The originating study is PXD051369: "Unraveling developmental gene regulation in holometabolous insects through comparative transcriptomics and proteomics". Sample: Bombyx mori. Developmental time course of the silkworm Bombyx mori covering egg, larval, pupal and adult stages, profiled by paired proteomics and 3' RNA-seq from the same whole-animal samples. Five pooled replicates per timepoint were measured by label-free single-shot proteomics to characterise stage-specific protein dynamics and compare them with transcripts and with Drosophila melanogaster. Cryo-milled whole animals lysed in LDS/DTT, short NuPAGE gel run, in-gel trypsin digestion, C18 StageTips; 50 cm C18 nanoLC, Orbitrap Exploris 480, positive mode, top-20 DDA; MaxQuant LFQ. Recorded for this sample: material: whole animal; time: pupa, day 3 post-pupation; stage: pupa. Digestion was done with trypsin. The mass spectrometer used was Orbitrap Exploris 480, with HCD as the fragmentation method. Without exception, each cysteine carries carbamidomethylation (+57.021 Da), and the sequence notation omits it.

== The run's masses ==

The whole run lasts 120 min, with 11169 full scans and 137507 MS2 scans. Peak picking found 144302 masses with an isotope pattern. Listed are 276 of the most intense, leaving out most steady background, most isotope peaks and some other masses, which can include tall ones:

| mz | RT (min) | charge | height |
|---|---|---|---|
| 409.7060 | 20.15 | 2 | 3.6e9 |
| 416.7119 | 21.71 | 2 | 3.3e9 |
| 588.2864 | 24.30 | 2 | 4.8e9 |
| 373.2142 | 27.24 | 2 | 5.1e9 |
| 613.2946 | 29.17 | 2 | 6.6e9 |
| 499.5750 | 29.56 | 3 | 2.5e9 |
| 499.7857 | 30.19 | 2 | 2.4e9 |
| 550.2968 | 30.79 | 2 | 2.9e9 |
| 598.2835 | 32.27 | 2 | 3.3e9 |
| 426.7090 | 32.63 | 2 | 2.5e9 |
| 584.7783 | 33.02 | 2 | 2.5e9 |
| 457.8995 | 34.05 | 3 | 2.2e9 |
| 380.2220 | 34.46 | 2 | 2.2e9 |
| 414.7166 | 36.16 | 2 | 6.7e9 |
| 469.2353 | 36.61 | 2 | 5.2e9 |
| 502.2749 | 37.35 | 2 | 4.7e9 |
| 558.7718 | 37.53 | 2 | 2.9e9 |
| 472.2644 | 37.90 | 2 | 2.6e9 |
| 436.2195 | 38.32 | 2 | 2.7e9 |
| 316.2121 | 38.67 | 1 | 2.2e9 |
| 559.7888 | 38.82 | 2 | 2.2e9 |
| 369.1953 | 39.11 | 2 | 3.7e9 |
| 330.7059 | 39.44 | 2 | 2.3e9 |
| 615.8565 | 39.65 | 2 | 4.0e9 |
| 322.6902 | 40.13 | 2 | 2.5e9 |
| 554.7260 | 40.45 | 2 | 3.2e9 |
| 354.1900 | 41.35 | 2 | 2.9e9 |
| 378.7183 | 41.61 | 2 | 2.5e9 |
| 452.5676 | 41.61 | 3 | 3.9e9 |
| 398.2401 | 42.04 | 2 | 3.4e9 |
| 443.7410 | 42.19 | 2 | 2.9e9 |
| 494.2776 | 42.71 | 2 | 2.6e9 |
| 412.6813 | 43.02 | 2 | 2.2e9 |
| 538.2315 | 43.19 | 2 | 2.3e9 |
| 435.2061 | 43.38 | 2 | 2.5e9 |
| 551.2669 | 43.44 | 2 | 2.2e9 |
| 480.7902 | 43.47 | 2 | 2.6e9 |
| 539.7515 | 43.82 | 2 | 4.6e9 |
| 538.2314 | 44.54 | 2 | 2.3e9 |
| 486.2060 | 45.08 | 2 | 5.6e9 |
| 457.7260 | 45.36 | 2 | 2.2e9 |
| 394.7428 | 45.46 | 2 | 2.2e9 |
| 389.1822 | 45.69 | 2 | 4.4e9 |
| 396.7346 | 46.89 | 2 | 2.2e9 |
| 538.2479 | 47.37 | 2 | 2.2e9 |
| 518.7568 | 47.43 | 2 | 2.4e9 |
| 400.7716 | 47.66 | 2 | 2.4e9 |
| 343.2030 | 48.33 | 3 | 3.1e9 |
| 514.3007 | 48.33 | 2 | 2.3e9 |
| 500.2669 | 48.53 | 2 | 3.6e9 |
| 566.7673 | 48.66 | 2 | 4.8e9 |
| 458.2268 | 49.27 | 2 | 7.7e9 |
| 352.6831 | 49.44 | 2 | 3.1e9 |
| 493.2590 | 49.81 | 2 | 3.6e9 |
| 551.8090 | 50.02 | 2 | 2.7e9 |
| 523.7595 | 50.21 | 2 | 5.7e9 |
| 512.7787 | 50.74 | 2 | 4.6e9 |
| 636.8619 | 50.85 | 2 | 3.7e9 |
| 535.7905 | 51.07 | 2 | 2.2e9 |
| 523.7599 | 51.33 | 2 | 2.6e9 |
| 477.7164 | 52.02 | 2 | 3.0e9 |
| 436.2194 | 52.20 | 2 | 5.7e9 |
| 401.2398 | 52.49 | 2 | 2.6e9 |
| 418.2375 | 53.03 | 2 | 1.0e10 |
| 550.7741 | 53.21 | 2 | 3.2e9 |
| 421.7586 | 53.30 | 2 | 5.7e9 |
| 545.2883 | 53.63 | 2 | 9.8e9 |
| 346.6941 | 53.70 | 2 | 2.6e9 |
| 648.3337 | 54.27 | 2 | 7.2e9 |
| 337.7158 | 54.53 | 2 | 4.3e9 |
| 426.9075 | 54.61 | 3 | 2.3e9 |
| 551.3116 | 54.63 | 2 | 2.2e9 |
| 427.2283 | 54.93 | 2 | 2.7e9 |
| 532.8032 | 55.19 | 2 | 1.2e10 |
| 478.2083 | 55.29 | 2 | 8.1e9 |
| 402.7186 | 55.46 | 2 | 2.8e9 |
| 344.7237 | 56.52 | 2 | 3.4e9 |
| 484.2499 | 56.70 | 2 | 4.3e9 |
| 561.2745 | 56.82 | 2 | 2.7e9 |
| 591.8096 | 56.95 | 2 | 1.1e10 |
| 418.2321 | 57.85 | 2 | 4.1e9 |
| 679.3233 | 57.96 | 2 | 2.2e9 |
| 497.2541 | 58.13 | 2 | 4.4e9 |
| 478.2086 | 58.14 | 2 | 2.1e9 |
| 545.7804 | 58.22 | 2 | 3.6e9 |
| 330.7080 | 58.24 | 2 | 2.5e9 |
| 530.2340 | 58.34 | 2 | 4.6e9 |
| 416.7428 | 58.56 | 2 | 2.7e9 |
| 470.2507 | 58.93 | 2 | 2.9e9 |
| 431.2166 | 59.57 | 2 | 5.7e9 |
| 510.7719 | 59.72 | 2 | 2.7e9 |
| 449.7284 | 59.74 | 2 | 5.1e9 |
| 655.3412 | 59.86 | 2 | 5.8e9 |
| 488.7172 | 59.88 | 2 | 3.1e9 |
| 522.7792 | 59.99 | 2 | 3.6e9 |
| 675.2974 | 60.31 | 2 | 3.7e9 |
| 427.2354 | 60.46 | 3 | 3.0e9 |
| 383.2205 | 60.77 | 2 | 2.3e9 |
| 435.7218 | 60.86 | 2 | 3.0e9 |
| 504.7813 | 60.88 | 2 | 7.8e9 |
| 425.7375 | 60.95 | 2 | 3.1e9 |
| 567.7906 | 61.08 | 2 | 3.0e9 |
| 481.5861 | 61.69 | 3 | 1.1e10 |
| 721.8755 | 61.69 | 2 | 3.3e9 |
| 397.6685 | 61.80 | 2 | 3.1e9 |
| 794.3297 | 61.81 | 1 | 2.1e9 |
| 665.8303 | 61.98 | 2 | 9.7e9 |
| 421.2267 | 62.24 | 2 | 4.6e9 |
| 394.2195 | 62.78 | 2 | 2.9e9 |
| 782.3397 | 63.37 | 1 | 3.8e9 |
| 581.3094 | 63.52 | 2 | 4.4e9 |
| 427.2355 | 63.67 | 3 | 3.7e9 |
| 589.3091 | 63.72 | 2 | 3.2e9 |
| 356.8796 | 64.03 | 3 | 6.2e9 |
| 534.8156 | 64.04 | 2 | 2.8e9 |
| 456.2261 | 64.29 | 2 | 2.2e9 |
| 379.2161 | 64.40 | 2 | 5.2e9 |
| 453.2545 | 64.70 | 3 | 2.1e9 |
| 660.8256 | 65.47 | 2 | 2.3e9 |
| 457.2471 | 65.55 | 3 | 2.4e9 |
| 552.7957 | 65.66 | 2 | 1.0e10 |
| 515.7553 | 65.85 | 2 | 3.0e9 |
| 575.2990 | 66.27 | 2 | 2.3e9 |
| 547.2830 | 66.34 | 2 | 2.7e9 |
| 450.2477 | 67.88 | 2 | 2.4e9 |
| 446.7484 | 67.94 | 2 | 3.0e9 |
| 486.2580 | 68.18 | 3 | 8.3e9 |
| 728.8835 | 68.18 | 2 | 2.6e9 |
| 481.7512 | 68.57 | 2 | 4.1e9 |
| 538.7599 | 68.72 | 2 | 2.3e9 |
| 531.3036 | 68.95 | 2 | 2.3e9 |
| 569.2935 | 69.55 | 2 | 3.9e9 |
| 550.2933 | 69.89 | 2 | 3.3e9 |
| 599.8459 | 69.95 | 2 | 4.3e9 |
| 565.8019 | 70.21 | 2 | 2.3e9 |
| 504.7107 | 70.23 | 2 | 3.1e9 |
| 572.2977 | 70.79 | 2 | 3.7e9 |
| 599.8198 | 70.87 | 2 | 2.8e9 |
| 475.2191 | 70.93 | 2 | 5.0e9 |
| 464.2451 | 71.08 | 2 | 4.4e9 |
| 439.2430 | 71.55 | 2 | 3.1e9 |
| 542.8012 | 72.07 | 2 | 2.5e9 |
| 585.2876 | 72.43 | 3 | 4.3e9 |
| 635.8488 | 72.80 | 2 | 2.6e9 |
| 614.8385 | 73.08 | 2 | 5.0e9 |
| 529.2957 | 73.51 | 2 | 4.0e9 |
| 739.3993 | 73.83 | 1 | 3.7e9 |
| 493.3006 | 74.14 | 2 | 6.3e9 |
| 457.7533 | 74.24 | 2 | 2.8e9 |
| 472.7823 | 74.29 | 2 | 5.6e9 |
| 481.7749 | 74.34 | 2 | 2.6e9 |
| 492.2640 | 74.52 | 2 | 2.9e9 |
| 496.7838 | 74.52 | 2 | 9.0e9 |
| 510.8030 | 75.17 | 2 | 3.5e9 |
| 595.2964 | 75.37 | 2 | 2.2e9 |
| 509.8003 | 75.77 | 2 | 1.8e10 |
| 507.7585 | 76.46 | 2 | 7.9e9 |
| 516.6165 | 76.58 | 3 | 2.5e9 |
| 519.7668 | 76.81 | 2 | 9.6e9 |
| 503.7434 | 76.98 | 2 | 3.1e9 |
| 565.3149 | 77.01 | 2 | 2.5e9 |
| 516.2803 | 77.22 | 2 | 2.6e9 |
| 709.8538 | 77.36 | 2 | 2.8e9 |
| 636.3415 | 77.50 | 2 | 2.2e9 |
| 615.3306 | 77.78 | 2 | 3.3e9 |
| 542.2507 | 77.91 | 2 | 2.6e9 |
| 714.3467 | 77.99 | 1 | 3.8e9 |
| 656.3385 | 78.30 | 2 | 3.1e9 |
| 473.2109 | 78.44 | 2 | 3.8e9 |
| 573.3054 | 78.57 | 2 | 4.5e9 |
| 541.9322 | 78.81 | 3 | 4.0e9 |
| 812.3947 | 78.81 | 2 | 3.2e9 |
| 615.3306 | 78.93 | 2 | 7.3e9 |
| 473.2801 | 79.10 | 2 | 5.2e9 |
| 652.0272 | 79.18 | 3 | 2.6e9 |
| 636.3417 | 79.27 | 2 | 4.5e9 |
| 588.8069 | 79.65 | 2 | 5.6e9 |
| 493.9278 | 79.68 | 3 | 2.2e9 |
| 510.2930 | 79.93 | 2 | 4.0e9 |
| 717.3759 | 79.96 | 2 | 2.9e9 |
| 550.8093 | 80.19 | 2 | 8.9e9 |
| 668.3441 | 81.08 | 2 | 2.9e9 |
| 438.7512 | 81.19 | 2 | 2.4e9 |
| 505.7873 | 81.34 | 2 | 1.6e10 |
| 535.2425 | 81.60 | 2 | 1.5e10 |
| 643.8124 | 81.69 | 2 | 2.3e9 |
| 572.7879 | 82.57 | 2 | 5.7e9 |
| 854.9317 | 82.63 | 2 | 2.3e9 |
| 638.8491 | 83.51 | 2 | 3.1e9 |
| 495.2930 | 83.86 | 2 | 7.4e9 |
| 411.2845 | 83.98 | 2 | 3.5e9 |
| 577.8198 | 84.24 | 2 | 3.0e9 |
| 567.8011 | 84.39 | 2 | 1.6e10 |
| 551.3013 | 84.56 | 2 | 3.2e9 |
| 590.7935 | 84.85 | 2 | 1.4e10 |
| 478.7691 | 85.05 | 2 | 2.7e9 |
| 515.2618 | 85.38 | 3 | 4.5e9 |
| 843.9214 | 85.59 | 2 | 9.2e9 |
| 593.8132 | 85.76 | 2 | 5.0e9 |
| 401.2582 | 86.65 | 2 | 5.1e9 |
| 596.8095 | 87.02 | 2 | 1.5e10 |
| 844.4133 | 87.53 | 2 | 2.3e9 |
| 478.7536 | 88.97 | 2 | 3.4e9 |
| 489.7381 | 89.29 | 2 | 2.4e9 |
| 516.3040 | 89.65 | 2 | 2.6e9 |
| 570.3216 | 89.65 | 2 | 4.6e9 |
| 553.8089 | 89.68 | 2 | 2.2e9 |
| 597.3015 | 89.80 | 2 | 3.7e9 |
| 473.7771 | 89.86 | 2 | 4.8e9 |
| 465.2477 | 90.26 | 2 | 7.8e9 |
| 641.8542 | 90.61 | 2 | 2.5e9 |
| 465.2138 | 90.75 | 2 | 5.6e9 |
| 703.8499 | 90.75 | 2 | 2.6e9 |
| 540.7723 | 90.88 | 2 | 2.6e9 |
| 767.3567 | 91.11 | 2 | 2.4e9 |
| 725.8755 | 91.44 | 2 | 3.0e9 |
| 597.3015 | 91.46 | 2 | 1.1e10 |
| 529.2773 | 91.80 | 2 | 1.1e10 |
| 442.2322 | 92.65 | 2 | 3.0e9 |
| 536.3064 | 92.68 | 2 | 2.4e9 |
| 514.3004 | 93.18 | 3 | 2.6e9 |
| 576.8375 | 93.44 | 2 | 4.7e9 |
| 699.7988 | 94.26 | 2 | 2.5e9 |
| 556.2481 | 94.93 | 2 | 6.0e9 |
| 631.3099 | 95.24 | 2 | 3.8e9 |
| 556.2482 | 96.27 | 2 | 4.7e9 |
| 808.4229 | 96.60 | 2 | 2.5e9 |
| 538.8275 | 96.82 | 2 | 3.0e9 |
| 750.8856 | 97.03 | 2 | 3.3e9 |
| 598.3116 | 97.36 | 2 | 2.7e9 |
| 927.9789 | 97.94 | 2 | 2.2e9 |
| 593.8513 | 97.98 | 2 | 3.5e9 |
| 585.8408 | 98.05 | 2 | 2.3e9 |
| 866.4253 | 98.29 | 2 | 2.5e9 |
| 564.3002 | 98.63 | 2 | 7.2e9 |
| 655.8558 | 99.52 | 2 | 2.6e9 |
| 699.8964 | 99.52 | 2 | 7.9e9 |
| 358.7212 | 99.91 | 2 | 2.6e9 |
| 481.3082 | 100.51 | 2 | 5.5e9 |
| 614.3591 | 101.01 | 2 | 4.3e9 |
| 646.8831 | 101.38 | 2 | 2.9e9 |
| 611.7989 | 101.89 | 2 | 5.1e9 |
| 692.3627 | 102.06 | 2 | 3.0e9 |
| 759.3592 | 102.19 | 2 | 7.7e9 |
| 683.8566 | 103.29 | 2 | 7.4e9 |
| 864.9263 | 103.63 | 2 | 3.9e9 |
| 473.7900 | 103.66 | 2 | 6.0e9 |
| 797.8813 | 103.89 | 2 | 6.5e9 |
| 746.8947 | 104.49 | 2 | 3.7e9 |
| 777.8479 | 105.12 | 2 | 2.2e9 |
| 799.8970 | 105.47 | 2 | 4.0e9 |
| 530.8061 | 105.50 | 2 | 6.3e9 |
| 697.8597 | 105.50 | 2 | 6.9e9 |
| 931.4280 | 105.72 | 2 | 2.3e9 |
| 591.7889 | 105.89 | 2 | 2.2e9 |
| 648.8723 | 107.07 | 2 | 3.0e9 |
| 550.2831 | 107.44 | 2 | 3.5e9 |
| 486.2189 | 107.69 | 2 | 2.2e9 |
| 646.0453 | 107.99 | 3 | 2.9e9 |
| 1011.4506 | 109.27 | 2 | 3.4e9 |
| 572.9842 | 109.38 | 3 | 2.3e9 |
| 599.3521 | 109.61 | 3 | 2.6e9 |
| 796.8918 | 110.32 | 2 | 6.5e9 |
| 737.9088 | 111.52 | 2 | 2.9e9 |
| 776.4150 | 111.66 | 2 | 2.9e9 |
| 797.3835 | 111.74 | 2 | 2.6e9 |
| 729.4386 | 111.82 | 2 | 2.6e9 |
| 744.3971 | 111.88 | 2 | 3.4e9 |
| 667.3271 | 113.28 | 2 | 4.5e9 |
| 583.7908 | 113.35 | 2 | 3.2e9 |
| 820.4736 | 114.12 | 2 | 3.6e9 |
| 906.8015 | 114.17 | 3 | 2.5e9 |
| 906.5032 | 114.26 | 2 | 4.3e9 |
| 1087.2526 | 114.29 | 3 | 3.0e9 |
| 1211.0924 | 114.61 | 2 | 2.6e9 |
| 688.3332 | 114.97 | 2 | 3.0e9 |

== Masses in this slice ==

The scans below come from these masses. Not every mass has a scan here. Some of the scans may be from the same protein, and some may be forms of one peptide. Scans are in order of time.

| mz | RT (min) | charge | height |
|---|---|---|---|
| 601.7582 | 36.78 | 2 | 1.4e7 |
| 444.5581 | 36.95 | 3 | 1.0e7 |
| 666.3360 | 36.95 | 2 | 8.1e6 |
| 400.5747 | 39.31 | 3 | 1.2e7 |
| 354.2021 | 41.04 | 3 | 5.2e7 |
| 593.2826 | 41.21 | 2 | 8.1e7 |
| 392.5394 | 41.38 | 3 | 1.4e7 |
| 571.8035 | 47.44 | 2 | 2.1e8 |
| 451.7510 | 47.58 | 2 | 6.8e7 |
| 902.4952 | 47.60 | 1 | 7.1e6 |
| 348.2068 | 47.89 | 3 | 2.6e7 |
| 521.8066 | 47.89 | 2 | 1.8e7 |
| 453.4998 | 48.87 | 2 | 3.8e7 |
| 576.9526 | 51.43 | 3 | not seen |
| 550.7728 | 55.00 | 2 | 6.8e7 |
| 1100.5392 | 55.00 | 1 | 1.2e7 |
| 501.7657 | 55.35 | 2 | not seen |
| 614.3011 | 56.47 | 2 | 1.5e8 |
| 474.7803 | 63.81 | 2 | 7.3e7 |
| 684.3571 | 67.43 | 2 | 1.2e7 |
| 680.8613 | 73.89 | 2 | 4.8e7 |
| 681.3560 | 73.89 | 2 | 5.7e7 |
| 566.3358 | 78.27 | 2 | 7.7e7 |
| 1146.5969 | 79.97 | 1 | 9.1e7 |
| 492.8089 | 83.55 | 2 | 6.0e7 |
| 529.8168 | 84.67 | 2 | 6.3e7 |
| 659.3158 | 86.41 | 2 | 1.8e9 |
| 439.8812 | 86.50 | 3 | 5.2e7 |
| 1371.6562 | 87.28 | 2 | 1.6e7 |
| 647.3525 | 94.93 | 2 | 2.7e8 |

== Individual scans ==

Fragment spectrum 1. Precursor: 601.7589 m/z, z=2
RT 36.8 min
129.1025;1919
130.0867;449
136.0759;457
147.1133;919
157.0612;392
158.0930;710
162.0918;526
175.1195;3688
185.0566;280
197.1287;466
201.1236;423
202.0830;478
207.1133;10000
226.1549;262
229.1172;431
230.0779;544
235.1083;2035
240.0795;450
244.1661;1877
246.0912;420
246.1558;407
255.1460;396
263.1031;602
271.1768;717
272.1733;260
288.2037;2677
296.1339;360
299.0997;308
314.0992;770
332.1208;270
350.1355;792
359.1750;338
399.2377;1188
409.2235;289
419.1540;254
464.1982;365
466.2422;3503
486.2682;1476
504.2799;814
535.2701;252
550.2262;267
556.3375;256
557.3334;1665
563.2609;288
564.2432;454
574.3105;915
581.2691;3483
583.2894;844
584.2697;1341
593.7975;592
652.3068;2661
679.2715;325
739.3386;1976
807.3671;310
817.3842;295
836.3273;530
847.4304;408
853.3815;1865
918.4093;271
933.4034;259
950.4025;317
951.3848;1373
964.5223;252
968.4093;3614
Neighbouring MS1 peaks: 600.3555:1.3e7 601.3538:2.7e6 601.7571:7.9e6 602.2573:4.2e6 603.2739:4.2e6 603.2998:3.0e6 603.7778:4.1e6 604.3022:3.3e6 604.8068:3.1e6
Proposed sequence: SFDNSAN[+0.9840]GYAR
Probability: 99%
Fragment annotation:
  136.08 immonium Y
  158.09 y1-NH3
  175.12 y1
  202.08 int(NS)
  207.11 a2
  230.08 int(DN)
  235.11 b2
  246.16 y2
  263.10 int(FD)
  332.12 b3-H2O
  350.14 b3
  409.22 y3
  466.24 y4
  564.24 y5-NH3
  581.27 y5
  652.31 y6
  739.34 y7
  853.38 y8
  950.40 y9-H2O
  951.38 y9-NH3
  968.41 y9

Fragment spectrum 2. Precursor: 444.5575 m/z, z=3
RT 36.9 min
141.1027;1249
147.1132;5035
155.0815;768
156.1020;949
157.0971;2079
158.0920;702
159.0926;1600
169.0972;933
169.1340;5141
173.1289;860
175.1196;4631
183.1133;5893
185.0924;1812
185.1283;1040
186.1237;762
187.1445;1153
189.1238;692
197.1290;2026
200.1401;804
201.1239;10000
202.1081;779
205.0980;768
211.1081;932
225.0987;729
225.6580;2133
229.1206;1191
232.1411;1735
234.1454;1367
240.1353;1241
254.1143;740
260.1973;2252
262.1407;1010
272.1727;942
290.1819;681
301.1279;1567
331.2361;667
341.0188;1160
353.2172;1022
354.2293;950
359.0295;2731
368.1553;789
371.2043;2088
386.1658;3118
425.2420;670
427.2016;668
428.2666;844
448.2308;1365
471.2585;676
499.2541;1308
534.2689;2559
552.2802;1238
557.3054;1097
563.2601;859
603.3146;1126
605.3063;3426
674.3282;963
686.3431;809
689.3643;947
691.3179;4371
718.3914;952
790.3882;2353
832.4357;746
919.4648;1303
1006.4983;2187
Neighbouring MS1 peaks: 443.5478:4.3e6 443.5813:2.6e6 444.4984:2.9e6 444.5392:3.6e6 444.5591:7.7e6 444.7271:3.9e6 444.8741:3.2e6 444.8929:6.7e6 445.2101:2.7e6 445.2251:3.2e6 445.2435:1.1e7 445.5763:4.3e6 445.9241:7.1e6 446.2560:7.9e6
Proposed sequence: EVPSSNIAYHSK
Probability: 99%
Fragment annotation:
  147.11 y1
  201.12 a2
  211.11 b2-H2O
  229.12 b2
  234.15 y2
  371.20 y3
  386.17 int(PSSN)
  499.25 int(PSSNI)
  534.27 y4
  552.28 y10 2+
  605.31 y5
  718.39 y6
  832.44 y7
  919.46 y8
  1006.50 y9

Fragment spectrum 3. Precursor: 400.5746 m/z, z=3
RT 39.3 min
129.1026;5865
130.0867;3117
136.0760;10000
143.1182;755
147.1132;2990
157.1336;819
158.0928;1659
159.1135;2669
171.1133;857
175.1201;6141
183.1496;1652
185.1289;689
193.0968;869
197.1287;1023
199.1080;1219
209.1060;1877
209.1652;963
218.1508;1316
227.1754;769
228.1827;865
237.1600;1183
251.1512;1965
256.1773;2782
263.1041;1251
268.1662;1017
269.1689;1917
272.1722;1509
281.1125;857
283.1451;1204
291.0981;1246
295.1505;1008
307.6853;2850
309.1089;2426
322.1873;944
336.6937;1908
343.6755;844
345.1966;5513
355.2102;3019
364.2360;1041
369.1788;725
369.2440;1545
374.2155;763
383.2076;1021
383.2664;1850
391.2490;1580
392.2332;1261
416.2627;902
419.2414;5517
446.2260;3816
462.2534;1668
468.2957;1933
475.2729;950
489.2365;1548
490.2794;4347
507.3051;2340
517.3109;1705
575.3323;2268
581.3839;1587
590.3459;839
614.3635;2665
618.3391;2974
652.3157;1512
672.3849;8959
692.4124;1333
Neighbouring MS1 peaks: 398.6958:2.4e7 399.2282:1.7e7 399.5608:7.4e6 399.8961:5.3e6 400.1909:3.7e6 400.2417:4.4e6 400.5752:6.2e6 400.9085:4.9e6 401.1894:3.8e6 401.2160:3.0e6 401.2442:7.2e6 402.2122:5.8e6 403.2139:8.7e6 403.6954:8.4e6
Proposed sequence: RVYAQLLHAK with an M+1 precursor
Probability: 99%
Fragment annotation:
  129.10 y1-H2O
  130.09 y1-NH3
  136.08 immonium Y
  147.11 y1
  218.15 y2
  228.18 a2
  256.18 b2
  322.19 int(LHA)
  355.21 y3
  364.24 int(LLH)
  391.25 a3
  419.24 b3
  468.30 y4
  490.28 b4
  581.38 y5
  590.35 a5
  618.34 b5
  692.41 y6-NH3

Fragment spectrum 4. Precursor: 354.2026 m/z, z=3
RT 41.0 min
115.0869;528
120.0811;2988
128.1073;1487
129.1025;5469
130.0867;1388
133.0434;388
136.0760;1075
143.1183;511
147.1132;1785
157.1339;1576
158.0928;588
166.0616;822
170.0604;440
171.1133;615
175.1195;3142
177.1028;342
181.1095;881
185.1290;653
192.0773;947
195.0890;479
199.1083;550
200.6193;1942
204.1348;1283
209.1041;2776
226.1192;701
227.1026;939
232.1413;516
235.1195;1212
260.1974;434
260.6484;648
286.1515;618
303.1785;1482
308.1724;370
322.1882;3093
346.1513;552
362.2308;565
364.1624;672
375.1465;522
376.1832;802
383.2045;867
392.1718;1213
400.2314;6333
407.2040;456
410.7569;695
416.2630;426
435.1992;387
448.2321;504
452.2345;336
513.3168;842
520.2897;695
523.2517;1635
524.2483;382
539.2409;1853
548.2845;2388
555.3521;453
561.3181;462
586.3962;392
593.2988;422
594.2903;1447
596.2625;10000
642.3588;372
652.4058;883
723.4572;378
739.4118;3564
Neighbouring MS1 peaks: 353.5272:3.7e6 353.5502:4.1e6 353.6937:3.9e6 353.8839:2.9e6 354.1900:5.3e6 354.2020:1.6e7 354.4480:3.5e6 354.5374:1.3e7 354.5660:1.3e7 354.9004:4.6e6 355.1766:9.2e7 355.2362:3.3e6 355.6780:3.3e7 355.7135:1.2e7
Proposed sequence: LAHPEIPQR
Probability: 99%
Fragment annotation:
  157.13 a2
  158.09 y1-NH3
  175.12 y1
  185.13 b2
  200.62 y3 2+
  286.15 y2-NH3
  303.18 y2
  322.19 b3
  346.15 int(HPE-H2O)
  364.16 int(HPE)
  383.20 y3-NH3
  400.23 y3
  435.20 int(AHPE)
  513.32 y4
  520.29 a5
  548.28 b5
  642.36 y5
  739.41 y6

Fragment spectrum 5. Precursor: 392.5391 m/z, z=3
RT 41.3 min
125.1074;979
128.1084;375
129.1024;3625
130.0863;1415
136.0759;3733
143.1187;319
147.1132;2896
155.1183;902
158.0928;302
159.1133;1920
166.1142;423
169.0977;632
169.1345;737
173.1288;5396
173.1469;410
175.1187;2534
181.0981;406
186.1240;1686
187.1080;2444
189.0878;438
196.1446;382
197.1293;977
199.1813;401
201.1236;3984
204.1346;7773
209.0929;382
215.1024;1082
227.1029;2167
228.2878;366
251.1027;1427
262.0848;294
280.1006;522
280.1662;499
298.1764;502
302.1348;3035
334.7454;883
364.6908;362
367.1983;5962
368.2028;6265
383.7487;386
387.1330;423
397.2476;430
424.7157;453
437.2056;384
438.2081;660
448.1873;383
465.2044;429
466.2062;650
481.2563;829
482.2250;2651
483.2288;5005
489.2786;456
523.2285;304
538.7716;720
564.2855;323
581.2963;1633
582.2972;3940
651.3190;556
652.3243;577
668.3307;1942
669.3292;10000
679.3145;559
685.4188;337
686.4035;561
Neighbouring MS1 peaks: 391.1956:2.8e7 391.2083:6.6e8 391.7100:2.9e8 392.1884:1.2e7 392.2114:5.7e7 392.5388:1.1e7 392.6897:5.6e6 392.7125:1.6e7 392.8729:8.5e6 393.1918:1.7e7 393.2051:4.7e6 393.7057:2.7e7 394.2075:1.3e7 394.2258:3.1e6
Proposed sequence: VDLISSDDRR
Probability: 60%
Fragment annotation:
  158.09 y1-NH3
  166.11 y2 2+
  175.12 y1
  187.11 a2
  215.10 b2
  424.72 y7 2+
  481.26 y8 2+
  538.77 y9 2+

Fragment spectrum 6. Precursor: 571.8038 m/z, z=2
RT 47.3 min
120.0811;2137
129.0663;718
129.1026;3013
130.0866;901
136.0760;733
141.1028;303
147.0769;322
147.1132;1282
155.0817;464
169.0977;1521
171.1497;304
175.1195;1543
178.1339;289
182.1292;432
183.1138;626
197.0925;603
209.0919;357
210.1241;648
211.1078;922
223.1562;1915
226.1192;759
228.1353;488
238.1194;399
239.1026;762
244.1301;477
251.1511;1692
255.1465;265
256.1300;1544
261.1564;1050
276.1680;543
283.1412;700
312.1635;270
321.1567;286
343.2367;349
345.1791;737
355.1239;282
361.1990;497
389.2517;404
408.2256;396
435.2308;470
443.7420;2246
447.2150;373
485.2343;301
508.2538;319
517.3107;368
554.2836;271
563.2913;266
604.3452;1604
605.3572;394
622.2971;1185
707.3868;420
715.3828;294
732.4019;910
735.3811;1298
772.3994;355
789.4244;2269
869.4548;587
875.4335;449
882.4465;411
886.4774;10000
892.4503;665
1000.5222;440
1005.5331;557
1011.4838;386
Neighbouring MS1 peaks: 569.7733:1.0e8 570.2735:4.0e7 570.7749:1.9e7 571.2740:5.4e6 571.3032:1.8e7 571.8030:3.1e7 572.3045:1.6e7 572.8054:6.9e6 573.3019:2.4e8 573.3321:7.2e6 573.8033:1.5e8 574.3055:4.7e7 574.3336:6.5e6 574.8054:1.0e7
Proposed sequence: HLQENLFNK
Probability: 99%
Fragment annotation:
  120.08 immonium F
  129.10 y1-H2O
  130.09 y1-NH3
  147.11 y1
  223.16 a2
  244.13 y2-NH3
  251.15 b2
  261.16 y2
  361.20 b3-H2O
  408.23 y3
  485.23 int(LQEN)
  508.25 b4
  563.29 precursor-NH3 2+
  622.30 b5
  707.39 a6
  735.38 b6
  875.43 y7-NH3
  882.45 b7
  892.45 y7
  1005.53 y8

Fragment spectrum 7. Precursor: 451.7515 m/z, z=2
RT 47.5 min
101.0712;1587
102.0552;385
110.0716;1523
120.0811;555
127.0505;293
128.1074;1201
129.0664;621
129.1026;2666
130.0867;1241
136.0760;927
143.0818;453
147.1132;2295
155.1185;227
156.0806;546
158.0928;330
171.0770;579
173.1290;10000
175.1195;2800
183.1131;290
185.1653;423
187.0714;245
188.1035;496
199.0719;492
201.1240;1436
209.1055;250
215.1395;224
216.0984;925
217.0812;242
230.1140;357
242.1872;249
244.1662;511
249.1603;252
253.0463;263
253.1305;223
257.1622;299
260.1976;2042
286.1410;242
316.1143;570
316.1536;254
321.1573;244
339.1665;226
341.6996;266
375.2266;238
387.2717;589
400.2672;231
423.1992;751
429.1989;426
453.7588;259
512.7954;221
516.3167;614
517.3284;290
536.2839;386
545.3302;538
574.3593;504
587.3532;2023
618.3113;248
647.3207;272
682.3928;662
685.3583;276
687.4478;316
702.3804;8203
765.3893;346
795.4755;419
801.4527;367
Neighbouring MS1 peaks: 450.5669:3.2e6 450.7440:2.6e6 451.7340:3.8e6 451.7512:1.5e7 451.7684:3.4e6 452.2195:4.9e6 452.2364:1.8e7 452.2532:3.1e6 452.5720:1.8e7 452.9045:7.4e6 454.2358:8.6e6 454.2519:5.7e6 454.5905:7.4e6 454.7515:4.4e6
Proposed sequence: TVDAELVR
Probability: 99%
Fragment annotation:
  102.06 immonium E
  158.09 y1-NH3
  173.13 a2
  175.12 y1
  183.11 b2-H2O
  187.07 int(DA)
  201.12 b2
  257.16 y2-NH3
  286.14 int(VDA)
  316.11 int(DAE)
  316.15 b3
  387.27 y3
  429.20 int(DAEL)
  516.32 y4
  587.35 y5
  685.36 y6-NH3
  702.38 y6
  801.45 y7
Further peaks fit a co-eluting peptide: NTDTQIHAVDLK, 3+, precursor 452.24. Ions: y1 147.11, b2 216.10, y2 260.20, y3 375.23, y5 545.33, y6 682.39, y7 795.48

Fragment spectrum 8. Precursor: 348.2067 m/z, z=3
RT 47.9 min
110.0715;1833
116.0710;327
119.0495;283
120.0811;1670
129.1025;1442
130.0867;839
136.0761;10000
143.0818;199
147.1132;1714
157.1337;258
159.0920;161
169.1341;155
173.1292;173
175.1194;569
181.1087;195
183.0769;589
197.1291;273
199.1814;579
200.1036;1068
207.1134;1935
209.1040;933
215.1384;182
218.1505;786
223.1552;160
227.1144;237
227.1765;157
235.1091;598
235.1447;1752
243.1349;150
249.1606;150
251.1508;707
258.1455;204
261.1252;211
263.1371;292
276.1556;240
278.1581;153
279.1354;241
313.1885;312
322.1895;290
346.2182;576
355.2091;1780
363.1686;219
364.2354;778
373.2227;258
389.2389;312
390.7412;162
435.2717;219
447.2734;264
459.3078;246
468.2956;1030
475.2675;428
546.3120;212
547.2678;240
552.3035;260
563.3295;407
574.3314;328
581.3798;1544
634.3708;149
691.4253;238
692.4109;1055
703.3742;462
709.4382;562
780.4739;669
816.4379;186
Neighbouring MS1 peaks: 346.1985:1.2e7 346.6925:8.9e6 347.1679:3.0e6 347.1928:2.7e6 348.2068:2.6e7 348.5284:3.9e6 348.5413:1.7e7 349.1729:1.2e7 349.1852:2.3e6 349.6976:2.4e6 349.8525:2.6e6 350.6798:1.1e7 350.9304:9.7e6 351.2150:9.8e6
Proposed sequence: VYAQLLHAK
Probability: 99%
Fragment annotation:
  110.07 immonium H
  129.10 y1-H2O
  130.09 y1-NH3
  136.08 immonium Y
  147.11 y1
  181.11 int(HA-CO)
  199.18 int(LL-CO)
  200.10 int(AQ)
  207.11 int(YA-CO)
  209.10 int(HA)
  218.15 y2
  223.16 int(LH-CO)
  227.18 int(LL)
  235.11 int(YA)
  235.14 a2
  251.15 int(LH)
  263.14 b2
  313.19 int(AQL)
  322.19 int(LHA)
  355.21 y3
  363.17 int(YAQ)
  364.24 int(LLH)
  390.74 y7 2+
  435.27 int(LLHA)
  468.30 y4
  581.38 y5
  692.41 y6-NH3
  709.44 y6
  780.47 y7

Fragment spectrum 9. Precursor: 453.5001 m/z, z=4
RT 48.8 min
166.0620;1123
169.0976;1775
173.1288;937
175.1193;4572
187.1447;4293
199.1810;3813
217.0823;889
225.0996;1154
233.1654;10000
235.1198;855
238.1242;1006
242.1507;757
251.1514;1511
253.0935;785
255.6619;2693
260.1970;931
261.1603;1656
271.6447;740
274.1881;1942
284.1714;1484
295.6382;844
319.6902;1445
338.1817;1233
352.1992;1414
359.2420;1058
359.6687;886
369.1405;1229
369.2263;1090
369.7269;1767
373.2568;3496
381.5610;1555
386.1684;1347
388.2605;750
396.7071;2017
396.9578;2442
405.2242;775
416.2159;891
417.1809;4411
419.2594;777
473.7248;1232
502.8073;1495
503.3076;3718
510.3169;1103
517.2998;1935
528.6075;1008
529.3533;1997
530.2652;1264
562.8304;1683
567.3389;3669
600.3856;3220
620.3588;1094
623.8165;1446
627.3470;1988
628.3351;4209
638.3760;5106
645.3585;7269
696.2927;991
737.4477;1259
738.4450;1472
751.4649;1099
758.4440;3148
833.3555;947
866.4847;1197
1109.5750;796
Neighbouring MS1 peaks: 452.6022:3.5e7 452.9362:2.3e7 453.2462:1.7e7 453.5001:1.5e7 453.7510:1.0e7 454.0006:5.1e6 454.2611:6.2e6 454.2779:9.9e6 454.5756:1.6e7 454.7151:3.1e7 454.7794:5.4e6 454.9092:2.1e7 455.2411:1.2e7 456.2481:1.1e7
Proposed sequence: LLHSIHDQDIAGHVVR with an M+1 precursor
Probability: 99%
Fragment annotation:
  175.12 y1
  199.18 a2
  242.15 int(IAG)
  255.66 y4 2+
  274.19 y2
  284.17 y5 2+
  319.69 y6 2+
  338.18 int(LHS)
  373.26 y3
  396.71 y14 4+
  396.96 y14 4+ M+1
  416.22 y11 3+
  510.32 y4
  528.61 y14 3+
  530.27 b9 2+
  567.34 y5
  623.82 y11 2+
  638.38 y6
  751.46 y7
  866.48 y8
  1109.58 y10

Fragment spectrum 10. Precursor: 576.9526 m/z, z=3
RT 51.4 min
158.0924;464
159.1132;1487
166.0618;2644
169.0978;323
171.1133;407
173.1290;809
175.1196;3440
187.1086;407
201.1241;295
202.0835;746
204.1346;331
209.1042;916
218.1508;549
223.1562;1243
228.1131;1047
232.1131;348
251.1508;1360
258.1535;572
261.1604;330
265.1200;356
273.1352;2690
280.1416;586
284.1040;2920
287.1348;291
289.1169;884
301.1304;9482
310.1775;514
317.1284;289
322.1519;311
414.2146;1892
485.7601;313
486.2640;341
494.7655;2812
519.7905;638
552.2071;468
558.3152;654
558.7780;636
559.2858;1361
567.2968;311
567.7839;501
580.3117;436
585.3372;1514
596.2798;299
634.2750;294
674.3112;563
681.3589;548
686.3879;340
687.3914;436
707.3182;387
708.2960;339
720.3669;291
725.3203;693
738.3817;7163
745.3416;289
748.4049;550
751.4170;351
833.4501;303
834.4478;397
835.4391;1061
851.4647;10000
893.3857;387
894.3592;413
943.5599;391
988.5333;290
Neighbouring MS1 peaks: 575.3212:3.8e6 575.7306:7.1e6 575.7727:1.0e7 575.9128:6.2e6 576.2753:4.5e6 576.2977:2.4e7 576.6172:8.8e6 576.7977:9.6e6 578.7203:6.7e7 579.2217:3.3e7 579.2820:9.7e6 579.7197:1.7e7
Proposed sequence: SNLGHSEPASGLCSIAK with an M+1 precursor
Probability: 85%
Fragment annotation:
  201.12 y2-NH3
  202.08 b2
  218.15 y2
  596.28 b6
  707.32 b7-H2O
  708.30 b7-NH3
  725.32 b7
  748.40 y7
  835.44 y8

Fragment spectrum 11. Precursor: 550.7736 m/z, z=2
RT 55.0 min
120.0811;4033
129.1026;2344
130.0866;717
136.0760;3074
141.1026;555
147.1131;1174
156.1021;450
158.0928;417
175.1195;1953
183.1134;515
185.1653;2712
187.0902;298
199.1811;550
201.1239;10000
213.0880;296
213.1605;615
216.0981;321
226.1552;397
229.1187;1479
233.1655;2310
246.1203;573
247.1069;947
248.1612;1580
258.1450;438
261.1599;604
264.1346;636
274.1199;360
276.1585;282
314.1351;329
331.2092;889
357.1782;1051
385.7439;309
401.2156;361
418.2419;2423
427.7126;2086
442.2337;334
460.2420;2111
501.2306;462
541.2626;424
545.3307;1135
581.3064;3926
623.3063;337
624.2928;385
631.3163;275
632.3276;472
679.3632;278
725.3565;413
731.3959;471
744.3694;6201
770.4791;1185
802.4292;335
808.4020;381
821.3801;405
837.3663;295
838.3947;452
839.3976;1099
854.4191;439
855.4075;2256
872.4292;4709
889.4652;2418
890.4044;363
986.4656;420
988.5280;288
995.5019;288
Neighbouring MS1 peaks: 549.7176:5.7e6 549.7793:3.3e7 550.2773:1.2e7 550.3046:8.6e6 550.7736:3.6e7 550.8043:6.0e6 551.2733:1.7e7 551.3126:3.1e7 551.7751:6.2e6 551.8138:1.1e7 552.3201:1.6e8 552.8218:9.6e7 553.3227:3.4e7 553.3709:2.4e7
Proposed sequence: DIQYYSGVR
Probability: 99%
Fragment annotation:
  136.08 immonium Y
  158.09 y1-NH3
  175.12 y1
  201.12 a2
  229.12 b2
  331.21 y3
  357.18 b3
  401.22 y4-NH3
  418.24 y4
  427.71 y7-H2O 2+
  581.31 y5
  744.37 y6
  854.42 y7-H2O
  855.41 y7-NH3
  872.43 y7
Further peaks fit a co-eluting peptide: LVSAVNEIEK, 2+, precursor 551.31. Ions: y1 147.11, b2 213.16, y2 276.16, y5 632.33, y6 731.40, y7 802.43, y8 889.47, y9 988.53

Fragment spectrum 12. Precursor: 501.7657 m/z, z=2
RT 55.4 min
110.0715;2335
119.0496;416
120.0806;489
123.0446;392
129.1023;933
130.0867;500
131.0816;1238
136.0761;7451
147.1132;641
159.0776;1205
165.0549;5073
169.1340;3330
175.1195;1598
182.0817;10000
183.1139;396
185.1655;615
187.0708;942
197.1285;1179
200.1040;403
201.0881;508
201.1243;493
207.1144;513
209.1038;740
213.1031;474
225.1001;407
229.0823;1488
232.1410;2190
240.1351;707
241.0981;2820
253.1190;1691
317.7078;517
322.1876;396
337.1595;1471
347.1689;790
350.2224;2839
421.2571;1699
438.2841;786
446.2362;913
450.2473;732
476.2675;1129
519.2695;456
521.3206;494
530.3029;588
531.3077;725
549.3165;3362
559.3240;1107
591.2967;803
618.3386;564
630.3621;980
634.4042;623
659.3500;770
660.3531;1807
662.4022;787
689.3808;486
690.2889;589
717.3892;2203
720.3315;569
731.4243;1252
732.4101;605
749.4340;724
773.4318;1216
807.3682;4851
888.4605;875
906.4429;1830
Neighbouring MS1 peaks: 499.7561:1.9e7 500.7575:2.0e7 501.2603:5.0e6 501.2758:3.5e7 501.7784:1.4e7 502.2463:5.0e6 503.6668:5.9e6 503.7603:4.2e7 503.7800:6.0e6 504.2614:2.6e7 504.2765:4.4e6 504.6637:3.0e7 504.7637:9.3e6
Proposed sequence: EGVSALVDGR
Probability: 90%
Fragment annotation:
  159.08 a2
  175.12 y1
  187.07 b2
  232.14 y2
  347.17 y3
  446.24 y4
  559.32 y5
  630.36 y6
  717.39 y7

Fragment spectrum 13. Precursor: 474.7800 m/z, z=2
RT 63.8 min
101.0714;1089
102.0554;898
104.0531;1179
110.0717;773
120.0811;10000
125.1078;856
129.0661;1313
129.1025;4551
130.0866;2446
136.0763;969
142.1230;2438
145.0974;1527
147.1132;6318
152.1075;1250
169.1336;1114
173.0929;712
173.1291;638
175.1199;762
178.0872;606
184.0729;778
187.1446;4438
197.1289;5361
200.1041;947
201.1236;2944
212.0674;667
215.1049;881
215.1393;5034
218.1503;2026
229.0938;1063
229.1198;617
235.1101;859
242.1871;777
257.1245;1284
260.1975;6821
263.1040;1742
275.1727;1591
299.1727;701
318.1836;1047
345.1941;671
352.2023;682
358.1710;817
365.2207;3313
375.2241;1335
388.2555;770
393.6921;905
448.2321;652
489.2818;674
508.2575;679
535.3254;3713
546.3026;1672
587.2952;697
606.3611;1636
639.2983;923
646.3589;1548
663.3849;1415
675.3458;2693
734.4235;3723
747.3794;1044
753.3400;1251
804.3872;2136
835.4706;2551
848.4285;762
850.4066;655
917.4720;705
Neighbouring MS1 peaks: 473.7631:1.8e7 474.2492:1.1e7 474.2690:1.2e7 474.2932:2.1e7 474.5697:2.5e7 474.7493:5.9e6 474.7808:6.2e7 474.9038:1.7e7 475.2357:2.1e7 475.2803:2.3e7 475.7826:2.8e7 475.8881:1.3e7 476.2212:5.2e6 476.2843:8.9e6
Proposed sequence: LTAQGIFAK
Probability: 99%
Fragment annotation:
  101.07 immonium Q
  120.08 immonium F
  129.10 y1-H2O
  130.09 y1-NH3
  145.10 int(TA-CO)
  147.11 y1
  173.09 int(TA)
  187.14 a2
  197.13 b2-H2O
  200.10 int(AQ)
  201.12 y2-NH3
  215.14 b2
  218.15 y2
  257.12 int(AQG)
  299.17 int(QGI)
  318.18 int(GIF)
  358.17 int(TAQG)
  365.22 y3
  535.33 y5
  646.36 y6-NH3
  663.38 y6
  734.42 y7
  835.47 y8
Further peaks fit a co-eluting peptide: EIFDLEEGDRAK, 3+, precursor 474.57. Ions: y4 489.28, y5 546.30, y6 675.35, y7 804.39, y8 917.47

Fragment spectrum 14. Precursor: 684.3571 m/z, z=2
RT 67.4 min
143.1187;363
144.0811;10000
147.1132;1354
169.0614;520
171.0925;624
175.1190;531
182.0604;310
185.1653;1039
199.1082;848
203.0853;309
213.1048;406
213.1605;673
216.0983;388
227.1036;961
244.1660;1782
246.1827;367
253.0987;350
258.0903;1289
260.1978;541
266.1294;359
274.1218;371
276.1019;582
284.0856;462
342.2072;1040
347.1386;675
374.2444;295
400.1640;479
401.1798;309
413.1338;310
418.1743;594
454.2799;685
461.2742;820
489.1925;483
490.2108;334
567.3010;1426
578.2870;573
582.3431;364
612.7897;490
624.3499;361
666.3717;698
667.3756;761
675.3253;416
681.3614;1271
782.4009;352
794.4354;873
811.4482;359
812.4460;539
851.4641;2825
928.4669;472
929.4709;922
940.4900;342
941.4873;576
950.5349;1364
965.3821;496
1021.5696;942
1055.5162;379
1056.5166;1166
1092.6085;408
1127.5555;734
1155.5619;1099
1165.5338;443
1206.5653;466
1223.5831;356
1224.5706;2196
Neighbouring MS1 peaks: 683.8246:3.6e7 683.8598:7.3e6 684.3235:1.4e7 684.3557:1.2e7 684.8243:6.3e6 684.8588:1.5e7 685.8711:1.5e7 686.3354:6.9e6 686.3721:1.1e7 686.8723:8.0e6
Proposed sequence: GSMAAVGLGYSQVK
Probability: 99%
Fragment annotation:
  147.11 y1
  246.18 y2
  258.09 b3-H2O
  274.12 int(MAA)
  276.10 b3
  347.14 b4
  374.24 y3
  400.16 b5-H2O
  418.17 b5
  461.27 y4
  681.36 y6
  794.44 y7
  851.46 y8
  950.53 y9
  1021.57 y10
  1092.61 y11

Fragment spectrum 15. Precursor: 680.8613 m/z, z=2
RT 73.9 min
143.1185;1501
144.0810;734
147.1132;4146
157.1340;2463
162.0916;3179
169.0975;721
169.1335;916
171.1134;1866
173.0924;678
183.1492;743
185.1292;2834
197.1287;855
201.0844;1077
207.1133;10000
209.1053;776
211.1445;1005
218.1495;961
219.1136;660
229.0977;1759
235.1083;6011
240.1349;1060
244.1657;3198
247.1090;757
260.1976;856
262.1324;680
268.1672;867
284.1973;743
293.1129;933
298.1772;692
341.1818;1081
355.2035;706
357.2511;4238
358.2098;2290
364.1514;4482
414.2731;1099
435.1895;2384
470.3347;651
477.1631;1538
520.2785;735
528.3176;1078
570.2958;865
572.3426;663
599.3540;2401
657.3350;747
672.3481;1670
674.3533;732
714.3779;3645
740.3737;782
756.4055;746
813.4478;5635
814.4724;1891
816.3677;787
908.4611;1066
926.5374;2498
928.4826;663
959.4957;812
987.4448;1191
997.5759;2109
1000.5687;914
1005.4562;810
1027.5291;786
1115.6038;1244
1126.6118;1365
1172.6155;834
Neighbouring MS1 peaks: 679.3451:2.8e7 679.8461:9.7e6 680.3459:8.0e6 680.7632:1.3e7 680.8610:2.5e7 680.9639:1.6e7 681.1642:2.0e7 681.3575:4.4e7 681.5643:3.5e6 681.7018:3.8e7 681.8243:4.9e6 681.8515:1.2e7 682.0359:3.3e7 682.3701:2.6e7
Proposed sequence: AYEAIVDAGLNPK
Probability: 99%
Fragment annotation:
  143.12 int(GL-CO)
  147.11 y1
  157.13 int(AI-CO)
  171.11 int(GL)
  185.13 int(AI)
  207.11 a2
  235.11 b2
  244.17 y2
  284.20 int(AIV)
  293.11 int(YE)
  341.18 y3-NH3
  358.21 y3
  364.15 b3
  435.19 b4
  528.32 y5
  599.35 y6
  672.35 precursor-NH3 2+
  714.38 y7
  813.45 y8
  926.54 y9
  997.58 y10
  1126.61 y11

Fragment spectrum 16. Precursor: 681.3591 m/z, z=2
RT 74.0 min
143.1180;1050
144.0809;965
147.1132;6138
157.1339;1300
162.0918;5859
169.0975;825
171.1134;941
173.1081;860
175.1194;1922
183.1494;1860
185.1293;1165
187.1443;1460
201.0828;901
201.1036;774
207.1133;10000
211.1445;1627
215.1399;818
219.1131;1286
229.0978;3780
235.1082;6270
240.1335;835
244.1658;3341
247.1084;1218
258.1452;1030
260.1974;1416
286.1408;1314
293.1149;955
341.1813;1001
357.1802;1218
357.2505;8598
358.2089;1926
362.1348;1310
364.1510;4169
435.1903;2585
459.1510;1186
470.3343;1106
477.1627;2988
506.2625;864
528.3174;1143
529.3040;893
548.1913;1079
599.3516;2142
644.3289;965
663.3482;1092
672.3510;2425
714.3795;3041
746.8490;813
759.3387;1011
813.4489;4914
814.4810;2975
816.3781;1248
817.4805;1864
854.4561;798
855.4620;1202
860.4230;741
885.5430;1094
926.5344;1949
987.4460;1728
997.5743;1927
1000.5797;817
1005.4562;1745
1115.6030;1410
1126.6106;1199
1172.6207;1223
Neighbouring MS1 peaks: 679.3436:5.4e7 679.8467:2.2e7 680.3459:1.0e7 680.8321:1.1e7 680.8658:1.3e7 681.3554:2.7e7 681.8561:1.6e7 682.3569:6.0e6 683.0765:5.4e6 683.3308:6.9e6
Proposed sequence: AYEAIVDAGLNPK with an M+1 precursor
Probability: 99%
Fragment annotation:
  143.12 int(GL-CO)
  147.11 y1
  157.13 int(AI-CO)
  171.11 int(GL)
  185.13 int(AI)
  207.11 a2
  235.11 b2
  244.17 y2
  286.14 int(VDA)
  293.11 int(YE)
  341.18 y3-NH3
  357.18 int(DAGL)
  358.21 y3
  364.15 b3
  435.19 b4
  528.32 y5
  599.35 y6
  672.35 precursor-NH3 2+
  714.38 y7
  813.45 y8
  926.53 y9
  997.57 y10
  1126.61 y11

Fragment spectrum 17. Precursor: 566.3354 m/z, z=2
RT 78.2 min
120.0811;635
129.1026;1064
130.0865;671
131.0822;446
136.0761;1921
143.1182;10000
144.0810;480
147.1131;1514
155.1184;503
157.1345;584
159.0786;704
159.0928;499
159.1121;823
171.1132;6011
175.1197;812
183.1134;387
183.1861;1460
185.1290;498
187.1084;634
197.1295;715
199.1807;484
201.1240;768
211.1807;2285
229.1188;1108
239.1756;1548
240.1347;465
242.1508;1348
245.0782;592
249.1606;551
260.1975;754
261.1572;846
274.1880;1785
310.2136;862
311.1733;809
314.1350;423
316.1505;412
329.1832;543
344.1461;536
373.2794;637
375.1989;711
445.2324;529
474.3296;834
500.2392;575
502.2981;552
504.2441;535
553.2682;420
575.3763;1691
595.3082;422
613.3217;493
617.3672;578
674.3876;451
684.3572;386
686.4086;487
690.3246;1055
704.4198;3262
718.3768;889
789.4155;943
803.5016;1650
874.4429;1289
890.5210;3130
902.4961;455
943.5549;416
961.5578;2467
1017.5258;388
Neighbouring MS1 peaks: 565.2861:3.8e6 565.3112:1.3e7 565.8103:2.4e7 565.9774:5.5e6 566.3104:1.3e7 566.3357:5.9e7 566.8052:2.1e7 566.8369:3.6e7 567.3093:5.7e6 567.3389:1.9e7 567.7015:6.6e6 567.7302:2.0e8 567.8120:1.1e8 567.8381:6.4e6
Proposed sequence: GLASVETTLIK
Probability: 99%
Fragment annotation:
  129.10 y1-H2O
  130.09 y1-NH3
  131.08 int(AS-CO)
  143.12 a2
  147.11 y1
  157.13 int(LA-CO)
  159.08 int(AS)
  159.11 int(SV-CO)
  171.11 b2
  185.13 int(LA)
  187.11 int(SV)
  201.12 int(VE-CO)
  229.12 int(VE)
  242.15 b3
  260.20 y2
  311.17 b4-H2O
  316.15 int(SVE)
  329.18 b4
  373.28 y3
  445.23 int(ETTL)
  474.33 y4
  575.38 y5
  686.41 y6-H2O
  704.42 y6
  890.52 y8
  943.55 y9-H2O
  961.56 y9

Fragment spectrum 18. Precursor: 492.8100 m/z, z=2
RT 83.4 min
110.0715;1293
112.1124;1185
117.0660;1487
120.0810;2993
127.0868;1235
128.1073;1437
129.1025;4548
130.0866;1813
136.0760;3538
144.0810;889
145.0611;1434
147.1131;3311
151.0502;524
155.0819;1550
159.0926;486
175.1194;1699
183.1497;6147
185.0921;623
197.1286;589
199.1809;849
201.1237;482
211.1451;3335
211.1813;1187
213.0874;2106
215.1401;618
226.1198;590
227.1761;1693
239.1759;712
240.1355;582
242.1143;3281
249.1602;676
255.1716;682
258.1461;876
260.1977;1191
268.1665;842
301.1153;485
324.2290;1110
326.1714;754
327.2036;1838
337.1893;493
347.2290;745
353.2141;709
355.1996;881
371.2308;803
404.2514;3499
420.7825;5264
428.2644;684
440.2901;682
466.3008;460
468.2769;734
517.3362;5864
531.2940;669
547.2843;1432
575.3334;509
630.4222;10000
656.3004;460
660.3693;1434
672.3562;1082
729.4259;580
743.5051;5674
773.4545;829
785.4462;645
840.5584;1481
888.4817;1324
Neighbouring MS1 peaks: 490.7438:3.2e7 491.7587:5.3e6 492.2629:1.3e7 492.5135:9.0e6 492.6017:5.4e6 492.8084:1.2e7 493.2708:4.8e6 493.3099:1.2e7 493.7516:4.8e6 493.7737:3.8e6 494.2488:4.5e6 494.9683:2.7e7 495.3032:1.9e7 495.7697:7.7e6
Proposed sequence: SGPLLLGSIK
Probability: 99%
Fragment annotation:
  117.07 a2
  127.09 int(GP-CO)
  129.10 y1-H2O
  130.09 y1-NH3
  145.06 b2
  147.11 y1
  155.08 int(GP)
  183.15 int(PL-CO)
  199.18 int(LL-CO)
  201.12 int(SI)
  211.15 int(PL)
  227.18 int(LL)
  240.14 int(LGS-H2O)
  242.11 b3
  258.15 int(LGS)
  260.20 y2
  268.17 int(GPL)
  324.23 int(PLL)
  327.20 a4
  337.19 b4-H2O
  347.23 y3
  355.20 b4
  371.23 int(LLGS)
  404.25 y4
  420.78 y8 2+
  440.29 y9-H2O 2+
  517.34 y5
  630.42 y6
  743.51 y7
  840.56 y8

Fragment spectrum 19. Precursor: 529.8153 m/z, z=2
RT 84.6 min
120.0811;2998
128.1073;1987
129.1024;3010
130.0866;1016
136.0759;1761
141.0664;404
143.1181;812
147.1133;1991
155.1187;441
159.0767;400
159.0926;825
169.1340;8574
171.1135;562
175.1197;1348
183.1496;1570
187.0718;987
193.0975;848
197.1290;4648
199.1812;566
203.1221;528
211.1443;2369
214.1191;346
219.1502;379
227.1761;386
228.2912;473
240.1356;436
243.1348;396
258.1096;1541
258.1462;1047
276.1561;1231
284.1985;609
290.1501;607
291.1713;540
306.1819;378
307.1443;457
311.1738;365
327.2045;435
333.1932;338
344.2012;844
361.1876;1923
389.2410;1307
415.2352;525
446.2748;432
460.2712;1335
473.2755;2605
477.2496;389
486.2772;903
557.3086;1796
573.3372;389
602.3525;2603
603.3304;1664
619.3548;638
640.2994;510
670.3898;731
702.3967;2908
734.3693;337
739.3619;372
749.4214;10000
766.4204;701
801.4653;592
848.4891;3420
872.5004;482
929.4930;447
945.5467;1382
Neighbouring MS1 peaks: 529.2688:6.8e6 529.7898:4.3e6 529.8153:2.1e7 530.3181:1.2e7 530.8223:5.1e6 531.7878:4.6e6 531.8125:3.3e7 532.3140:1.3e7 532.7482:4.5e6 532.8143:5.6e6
Proposed sequence: IPVFAAAIEK
Probability: 99%
Fragment annotation:
  120.08 immonium F
  129.10 y1-H2O
  130.09 y1-NH3
  147.11 y1
  169.13 int(PV-CO)
  183.15 a2
  197.13 int(PV)
  211.14 b2
  214.12 int(AAA)
  243.13 int(IE)
  258.15 y2-H2O
  276.16 y2
  290.15 int(FAA)
  327.20 int(AAAI)
  361.19 int(FAAA)
  389.24 y3
  415.24 int(PVFA)
  473.28 y9 2+
  557.31 int(PVFAAA)
  602.35 y6
  670.39 b7
  749.42 y7
  848.49 y8
  945.55 y9

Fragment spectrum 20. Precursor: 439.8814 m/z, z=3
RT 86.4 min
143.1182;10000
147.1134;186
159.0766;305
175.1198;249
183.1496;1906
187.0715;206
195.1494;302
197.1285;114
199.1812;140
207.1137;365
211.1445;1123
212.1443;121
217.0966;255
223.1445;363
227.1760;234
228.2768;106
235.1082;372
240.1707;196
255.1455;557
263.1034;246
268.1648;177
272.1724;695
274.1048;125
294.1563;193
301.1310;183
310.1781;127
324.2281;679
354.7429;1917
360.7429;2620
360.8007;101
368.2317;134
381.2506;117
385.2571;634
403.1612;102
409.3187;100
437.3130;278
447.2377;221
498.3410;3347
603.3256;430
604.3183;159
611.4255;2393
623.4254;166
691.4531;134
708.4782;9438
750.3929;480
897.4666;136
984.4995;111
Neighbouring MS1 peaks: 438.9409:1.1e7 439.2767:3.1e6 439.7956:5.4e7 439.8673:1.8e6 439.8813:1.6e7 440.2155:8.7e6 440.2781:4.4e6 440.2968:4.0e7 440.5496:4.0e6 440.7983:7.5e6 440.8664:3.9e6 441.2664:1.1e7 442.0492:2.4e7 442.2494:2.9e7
Proposed sequence: FDASFFGVHYK
Probability: 90%
Fragment annotation:
  147.11 y1
  235.11 a2
  263.10 b2
  310.18 y2
  403.16 b4-H2O
  447.24 y3
  603.33 y5
  750.39 y6
  897.47 y7
  984.50 y8

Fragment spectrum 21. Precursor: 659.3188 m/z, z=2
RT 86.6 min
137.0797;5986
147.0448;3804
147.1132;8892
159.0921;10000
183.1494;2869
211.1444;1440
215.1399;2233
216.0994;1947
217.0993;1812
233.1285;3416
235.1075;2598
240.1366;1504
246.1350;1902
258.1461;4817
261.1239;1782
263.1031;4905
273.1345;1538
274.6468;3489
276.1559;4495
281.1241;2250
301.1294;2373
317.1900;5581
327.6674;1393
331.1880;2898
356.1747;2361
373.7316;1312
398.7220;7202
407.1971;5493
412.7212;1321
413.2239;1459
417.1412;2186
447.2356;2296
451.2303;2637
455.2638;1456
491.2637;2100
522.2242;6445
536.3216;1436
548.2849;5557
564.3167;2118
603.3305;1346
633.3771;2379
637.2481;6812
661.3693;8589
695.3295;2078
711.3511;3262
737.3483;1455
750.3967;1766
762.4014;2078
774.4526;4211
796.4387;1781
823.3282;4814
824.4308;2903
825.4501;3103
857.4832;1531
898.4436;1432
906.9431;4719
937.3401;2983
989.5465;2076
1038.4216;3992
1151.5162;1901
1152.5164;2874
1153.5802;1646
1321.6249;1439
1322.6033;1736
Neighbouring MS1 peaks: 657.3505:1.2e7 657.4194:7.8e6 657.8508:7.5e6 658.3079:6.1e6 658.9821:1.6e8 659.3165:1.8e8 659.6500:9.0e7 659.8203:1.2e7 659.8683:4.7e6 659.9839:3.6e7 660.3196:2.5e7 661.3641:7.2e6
Same neutral mass as scan 20, in a different charge state and at about the same time. Shared peaks include that scan's b2, y1, y3, y5 and y6.
Proposed sequence: FDASFFGVHYK
Probability: 90%
Fragment annotation:
  147.11 y1
  235.11 a2
  263.10 b2
  447.24 y3
  603.33 y5
  750.40 y6

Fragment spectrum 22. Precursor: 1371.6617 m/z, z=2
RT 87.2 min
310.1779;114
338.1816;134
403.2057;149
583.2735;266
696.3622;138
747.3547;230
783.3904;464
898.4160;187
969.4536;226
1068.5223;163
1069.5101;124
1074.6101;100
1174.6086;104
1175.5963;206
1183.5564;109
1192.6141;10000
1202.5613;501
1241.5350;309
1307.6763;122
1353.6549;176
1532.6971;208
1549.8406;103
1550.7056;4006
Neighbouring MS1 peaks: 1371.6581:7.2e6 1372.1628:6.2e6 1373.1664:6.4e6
Proposed sequence: LSHPPSGDEVYVTGVSGYFPDSDSVK with an M+3 precursor
Probability: 55%
Fragment annotation:
  338.18 b3
  747.35 y7

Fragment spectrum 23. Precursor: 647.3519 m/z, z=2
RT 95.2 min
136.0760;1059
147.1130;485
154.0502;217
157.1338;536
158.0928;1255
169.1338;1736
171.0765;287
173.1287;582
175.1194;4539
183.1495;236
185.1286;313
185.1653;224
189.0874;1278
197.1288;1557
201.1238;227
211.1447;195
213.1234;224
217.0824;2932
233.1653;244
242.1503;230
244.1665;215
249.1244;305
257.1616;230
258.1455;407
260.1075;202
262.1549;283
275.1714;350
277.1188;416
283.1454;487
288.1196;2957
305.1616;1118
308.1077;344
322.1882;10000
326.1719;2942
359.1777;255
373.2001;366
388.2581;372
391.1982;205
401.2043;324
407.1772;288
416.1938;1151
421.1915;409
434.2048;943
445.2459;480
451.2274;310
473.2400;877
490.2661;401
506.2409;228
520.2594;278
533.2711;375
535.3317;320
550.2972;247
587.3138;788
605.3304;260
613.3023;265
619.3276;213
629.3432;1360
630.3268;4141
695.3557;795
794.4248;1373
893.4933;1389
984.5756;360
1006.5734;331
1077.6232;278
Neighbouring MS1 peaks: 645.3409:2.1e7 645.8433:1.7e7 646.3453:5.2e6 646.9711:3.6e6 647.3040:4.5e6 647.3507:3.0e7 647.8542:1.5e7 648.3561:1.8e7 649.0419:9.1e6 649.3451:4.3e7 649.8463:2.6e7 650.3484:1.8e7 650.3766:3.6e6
Proposed sequence: SEAIVVCFLQK
Probability: 90%
Fragment annotation:
  147.11 y1
  189.09 a2
  217.08 b2
  257.16 y2-H2O
  258.15 y2-NH3
  275.17 y2
  288.12 b3
  359.18 int(VVC)
  388.26 y3
  401.20 b4
  407.18 int(VCF)
  421.19 int(CFL)
  506.24 int(VVCF)
  520.26 int(VCFL)
  695.36 y5
  794.42 y6
  893.49 y7
  1006.57 y8
  1077.62 y9

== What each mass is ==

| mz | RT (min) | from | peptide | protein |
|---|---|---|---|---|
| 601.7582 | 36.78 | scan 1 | SFDNSAN[+0.9840]GYAR | Fatty acid synthase (O01678) |
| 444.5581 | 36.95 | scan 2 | EVPSSNIAYHSK | Fatty acid synthase (O01678) |
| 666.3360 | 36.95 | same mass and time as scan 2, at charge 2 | EVPSSNIAYHSK | Fatty acid synthase (O01678) |
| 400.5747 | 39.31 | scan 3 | RVYAQLLHAK with an M+1 precursor | Fatty acid synthase (O01678) |
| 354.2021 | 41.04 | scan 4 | LAHPEIPQR | Fatty acid synthase (O01678) |
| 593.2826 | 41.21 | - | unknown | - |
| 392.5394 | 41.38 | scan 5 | VDLISSDDRR (uncertain) | Fatty acid synthase (O01678), if the peptide is right |
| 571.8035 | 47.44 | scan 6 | HLQENLFNK | Fatty acid synthase (O01678) |
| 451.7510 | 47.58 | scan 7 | TVDAELVR | Fatty acid synthase (O01678) |
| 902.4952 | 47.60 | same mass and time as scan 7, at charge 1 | TVDAELVR | Fatty acid synthase (O01678) |
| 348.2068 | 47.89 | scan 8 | VYAQLLHAK | Fatty acid synthase (O01678) |
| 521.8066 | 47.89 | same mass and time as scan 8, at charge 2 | VYAQLLHAK | Fatty acid synthase (O01678) |
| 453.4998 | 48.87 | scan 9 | LLHSIHDQDIAGHVVR with an M+1 precursor | Fatty acid synthase (O01678) |
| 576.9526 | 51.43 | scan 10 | SNLGHSEPASGLCSIAK with an M+1 precursor | Fatty acid synthase (O01678) |
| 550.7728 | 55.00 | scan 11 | DIQYYSGVR | Fatty acid synthase (O01678) |
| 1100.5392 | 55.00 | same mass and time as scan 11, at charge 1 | DIQYYSGVR | Fatty acid synthase (O01678) |
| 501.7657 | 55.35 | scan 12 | EGVSALVDGR | Fatty acid synthase (O01678) |
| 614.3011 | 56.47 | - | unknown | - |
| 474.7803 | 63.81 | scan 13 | LTAQGIFAK | Fatty acid synthase (O01678) |
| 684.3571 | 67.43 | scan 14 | GSMAAVGLGYSQVK | Fatty acid synthase (O01678) |
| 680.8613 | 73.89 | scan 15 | AYEAIVDAGLNPK | Fatty acid synthase (O01678) |
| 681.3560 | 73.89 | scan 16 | AYEAIVDAGLNPK with an M+1 precursor | Fatty acid synthase (O01678) |
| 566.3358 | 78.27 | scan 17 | GLASVETTLIK | Fatty acid synthase (O01678) |
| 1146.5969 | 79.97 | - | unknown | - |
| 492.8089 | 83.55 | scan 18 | SGPLLLGSIK | Fatty acid synthase (O01678) |
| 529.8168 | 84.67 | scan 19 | IPVFAAAIEK | Fatty acid synthase (O01678) |
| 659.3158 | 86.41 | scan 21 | FDASFFGVHYK | Fatty acid synthase (O01678) |
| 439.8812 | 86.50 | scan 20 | FDASFFGVHYK | Fatty acid synthase (O01678) |
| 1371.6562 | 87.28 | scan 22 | LSHPPSGDEVYVTGVSGYFPDSDSVK with an M+3 precursor (uncertain) | Fatty acid synthase (O01678), if the peptide is right |
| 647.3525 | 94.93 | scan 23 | SEAIVVCFLQK | Fatty acid synthase (O01678) |

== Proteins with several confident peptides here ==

- Scans 1, 2, 3, 4, 6, 7, 8, 9, 10, 11, 12, 13, 14, 15, 16, 17, 18, 19, 20, 21 and 23: 19 peptides of Fatty acid synthase (O01678). These scans cover residues 43-51, 64-72, 82-92, 108-120, 236-257, 263-272, 339-365, 386-395, 468-491, 509-517, 541-550, 635-659 and 693-713 of its 2422 residues. Scans 5 and 22 may belong here too.